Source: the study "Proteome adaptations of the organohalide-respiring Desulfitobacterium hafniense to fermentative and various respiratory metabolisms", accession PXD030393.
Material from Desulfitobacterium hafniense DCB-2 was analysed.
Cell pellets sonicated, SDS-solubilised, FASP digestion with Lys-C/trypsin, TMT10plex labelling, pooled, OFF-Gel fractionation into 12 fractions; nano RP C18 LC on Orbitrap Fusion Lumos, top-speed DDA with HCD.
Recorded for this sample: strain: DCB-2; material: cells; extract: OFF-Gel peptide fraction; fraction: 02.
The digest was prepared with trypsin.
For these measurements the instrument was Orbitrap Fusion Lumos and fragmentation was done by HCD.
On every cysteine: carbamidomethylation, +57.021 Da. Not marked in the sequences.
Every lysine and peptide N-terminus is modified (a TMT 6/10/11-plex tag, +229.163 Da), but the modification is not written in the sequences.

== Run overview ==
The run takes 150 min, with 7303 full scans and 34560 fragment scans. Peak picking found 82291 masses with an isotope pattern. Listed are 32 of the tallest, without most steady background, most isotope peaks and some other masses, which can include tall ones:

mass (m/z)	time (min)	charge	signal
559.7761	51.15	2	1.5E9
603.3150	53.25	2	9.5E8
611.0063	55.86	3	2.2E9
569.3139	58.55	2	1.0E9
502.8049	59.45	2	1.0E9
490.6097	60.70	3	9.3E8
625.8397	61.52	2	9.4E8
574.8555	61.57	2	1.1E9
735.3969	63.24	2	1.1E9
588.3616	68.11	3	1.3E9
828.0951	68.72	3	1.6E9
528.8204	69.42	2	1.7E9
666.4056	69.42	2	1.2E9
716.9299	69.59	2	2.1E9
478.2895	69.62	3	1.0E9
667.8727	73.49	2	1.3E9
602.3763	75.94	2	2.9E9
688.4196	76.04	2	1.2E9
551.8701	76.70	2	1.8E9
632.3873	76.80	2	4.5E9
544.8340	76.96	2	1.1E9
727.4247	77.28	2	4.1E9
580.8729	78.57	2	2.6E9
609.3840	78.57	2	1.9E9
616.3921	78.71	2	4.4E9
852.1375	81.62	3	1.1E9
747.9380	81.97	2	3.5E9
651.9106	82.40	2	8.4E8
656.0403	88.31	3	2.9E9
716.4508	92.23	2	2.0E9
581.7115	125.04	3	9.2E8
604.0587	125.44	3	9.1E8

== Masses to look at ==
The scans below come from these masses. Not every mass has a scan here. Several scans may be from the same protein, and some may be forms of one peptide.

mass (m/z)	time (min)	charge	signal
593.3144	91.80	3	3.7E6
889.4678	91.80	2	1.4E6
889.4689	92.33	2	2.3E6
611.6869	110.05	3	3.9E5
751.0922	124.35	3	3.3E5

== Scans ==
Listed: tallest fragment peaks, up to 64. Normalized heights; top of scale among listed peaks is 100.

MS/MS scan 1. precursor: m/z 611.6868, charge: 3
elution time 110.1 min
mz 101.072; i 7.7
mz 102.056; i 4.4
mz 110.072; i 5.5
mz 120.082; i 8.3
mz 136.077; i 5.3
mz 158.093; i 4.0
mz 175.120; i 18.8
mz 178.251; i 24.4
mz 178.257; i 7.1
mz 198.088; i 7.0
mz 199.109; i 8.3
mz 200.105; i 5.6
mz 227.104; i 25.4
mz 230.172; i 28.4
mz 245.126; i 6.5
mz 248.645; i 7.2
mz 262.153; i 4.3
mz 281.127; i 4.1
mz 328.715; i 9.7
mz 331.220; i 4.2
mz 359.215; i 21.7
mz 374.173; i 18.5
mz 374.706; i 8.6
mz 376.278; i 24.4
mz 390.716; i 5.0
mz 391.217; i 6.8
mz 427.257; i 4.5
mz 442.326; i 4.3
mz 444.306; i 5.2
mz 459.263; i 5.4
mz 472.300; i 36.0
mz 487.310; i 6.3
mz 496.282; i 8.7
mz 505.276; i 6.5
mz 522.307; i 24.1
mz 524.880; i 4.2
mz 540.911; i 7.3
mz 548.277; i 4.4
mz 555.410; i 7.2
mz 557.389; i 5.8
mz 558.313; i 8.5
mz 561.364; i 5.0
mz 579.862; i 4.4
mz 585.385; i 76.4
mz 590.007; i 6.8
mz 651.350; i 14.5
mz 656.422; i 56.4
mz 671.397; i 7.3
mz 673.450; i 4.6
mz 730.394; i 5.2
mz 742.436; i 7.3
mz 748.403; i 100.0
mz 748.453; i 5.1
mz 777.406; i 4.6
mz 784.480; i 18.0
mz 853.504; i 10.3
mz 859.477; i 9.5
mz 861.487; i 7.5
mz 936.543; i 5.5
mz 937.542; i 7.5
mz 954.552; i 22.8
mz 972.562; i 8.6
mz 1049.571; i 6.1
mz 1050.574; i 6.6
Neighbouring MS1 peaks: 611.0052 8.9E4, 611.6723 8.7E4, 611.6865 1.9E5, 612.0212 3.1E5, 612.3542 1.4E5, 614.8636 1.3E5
Annotated peaks:
101.072 immonium Q
102.056 immonium E
120.082 immonium F
158.093 y1-NH3
175.120 y1
199.109 PE-CO internal
200.105 AQ internal
227.104 PE internal
230.172 tag ion
245.126 y2-NH3
262.153 y2
331.220 a1
359.215 b1
374.173 PEF internal
374.706 y6++
444.306 a2
472.300 b2
505.276 y4-NH3
522.307 y4
557.389 a3
585.385 b3
651.350 y5
656.422 b4
730.394 y6-H2O
748.403 y6
784.480 b5
853.504 b6-H2O
861.487 y7
954.552 b7-H2O
972.562 b7
1049.571 y9
1050.574 y9 isotope
Ranking: {"ELLAQSTIPEFLSR": "very high, 99%"}
From: Pyruvate phosphate dikinase PEP/pyruvate-binding (Dhaf_1622, B8FPE4)

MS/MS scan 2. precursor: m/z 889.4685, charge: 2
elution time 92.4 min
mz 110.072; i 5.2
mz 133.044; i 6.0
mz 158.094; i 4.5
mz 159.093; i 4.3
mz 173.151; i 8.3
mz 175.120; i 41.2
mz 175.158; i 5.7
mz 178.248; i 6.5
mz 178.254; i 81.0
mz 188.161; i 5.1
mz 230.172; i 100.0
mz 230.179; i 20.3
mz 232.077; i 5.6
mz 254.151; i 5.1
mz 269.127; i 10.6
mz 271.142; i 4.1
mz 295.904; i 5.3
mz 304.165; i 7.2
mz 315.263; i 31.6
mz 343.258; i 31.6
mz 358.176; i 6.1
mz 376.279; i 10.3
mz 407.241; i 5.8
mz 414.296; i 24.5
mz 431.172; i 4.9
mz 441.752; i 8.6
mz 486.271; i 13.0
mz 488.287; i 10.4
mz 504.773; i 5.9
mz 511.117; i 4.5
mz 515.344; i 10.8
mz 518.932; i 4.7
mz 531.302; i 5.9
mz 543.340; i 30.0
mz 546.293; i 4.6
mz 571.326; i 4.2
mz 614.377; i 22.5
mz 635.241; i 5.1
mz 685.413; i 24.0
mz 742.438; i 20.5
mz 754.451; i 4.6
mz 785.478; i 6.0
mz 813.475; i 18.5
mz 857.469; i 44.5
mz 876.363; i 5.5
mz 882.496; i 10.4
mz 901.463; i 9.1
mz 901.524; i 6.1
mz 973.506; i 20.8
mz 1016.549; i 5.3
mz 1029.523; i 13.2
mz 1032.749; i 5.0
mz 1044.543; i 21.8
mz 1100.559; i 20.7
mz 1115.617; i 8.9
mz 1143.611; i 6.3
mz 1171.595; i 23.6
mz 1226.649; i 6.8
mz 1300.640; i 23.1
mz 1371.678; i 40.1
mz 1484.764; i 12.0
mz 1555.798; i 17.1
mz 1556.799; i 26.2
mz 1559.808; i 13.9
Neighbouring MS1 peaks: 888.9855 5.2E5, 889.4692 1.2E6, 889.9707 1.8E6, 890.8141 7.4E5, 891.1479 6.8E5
Annotated peaks:
133.044 immonium C(cam)
158.094 y1-NH3
175.120 y1
230.172 tag ion
271.142 AAGA internal
304.165 y2
315.263 a1
343.258 b1
414.296 b2
488.287 y4
515.344 a3
543.340 b3
571.326 y5-CH4SO
614.377 b4
685.413 b5
742.438 b6
785.478 a7
813.475 b7
857.469 parent-CH4SO++
901.463 y8-CH4SO
973.506 b8
1016.549 a9
1029.523 y10-CH4SO
1044.543 b9
1100.559 y11-CH4SO
1115.617 a10
1143.611 b10
1171.595 y12-CH4SO
1226.649 b11-CH4SO
1300.640 y13-CH4SO
1371.678 y14-CH4SO
Ranking: {"IAEAAGACAVM[Oxidation]ALER": "very high, 99%"}
From: Pyridoxal 5'-phosphate synthase subunit PdxS (pdxS, B8FZR3)

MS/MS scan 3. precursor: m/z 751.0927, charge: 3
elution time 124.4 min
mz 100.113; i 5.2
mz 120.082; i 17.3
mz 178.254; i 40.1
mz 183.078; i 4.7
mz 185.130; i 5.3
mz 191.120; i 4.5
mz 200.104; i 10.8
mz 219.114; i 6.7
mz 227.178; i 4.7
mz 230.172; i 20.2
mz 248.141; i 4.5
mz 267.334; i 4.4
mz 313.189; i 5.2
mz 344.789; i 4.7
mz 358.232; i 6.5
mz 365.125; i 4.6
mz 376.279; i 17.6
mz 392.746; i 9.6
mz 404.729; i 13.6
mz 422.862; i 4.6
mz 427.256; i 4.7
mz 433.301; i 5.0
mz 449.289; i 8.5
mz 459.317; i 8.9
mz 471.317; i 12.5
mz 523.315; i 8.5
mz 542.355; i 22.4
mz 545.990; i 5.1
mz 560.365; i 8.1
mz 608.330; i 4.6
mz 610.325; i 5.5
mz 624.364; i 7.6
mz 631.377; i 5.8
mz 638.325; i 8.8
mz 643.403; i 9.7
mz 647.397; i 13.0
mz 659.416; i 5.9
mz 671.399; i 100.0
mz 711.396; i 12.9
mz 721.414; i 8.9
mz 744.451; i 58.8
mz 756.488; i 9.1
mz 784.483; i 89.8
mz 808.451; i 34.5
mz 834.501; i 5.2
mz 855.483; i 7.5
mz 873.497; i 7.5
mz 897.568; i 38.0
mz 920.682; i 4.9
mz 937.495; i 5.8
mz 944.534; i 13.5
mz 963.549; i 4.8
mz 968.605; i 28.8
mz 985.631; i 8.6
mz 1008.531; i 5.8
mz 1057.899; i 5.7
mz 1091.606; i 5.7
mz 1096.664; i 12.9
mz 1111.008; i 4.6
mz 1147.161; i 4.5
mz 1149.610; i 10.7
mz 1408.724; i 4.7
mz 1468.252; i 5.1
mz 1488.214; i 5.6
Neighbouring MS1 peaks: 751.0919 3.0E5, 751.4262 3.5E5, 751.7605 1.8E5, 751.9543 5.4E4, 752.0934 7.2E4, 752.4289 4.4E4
Annotated peaks:
120.082 immonium F
185.130 LA internal
191.120 FA-CO internal
200.104 AQ internal
219.114 FA internal
227.178 LL internal
230.172 tag ion
313.189 LAQ internal
358.232 b2
376.279 y1
404.729 y5++
427.256 LAEL internal
459.317 y2-CH4SO
471.317 b3
523.315 y2
542.355 b4
560.365 y3-CH4SO
624.364 y3
643.403 a5
647.397 y4-CH4SO
671.399 b5
711.396 y4
744.451 y5-CH4SO
756.488 a6
784.483 b6
808.451 y5
873.497 y6-CH4SO
897.568 b7
937.495 y6
944.534 y7-CH4SO
968.605 b8
1008.531 y7
1091.606 y8-CH4SO
1096.664 b9
Ranking: {"AGLAELLAQFAEPSTM[Oxidation]K": "very high, 99%"}
From: Pyruvate phosphate dikinase PEP/pyruvate-binding (Dhaf_1622, B8FPE4)

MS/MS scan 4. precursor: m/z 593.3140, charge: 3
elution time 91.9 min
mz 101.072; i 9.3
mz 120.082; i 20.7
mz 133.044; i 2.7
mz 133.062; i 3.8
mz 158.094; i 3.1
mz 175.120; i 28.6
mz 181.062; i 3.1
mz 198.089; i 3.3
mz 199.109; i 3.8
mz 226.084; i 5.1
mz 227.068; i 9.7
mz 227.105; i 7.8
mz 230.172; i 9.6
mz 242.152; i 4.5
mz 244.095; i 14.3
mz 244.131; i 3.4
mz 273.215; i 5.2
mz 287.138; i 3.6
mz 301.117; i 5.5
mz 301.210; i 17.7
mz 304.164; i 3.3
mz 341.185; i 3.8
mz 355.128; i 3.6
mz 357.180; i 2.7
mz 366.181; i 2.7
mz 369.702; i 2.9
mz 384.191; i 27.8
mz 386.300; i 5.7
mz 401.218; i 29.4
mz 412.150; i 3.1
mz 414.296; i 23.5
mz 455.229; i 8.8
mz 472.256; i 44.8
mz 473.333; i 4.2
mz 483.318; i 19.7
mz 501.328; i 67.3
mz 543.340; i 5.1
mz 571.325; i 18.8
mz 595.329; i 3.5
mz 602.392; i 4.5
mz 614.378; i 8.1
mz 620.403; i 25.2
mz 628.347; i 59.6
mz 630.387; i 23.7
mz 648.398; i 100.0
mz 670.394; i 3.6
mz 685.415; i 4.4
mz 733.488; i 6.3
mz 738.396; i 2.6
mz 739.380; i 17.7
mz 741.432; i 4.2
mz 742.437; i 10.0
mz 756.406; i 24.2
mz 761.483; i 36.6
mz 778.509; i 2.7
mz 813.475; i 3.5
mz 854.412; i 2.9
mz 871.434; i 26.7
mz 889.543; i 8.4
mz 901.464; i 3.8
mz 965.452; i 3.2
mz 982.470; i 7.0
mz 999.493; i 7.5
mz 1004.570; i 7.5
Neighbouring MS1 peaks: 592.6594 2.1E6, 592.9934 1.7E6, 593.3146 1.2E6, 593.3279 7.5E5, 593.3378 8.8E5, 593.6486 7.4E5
Same neutral mass as scan 2, at another charge. Recurring here: that scan's b2, b3, b4, b5, b6, b7, y1 and y2.
Annotated peaks:
133.044 immonium C(cam)
158.094 y1-NH3
175.120 y1
230.172 tag ion
287.138 y2-NH3
304.164 y2
386.300 a2
414.296 b2
543.340 b3
571.325 y5-CH4SO
614.378 b4
670.394 y6-CH4SO
685.415 b5
741.432 y7-CH4SO
742.437 b6
813.475 b7
901.464 y8-CH4SO
Ranking: {"IAEAAGACAVM[Oxidation]ALER": "high, 90%"}
From: Pyridoxal 5'-phosphate synthase subunit PdxS (pdxS, B8FZR3)

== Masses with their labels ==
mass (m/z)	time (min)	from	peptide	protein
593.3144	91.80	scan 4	IAEAAGACAVM[Oxidation]ALER	pdxS
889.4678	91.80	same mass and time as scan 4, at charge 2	IAEAAGACAVM[Oxidation]ALER	pdxS
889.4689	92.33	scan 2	IAEAAGACAVM[Oxidation]ALER	pdxS
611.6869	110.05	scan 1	ELLAQSTIPEFLSR	Pyruvate phosphate dikinase PEP/pyruvate-binding (B8FPE4)
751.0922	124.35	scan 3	AGLAELLAQFAEPSTM[Oxidation]K	Pyruvate phosphate dikinase PEP/pyruvate-binding (B8FPE4)

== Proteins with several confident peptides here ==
- Scans 1 and 3: 2 peptides of Pyruvate phosphate dikinase PEP/pyruvate-binding (Dhaf_1622, B8FPE4). These scans cover residues 53-69 and 563-576 of its 891 residues.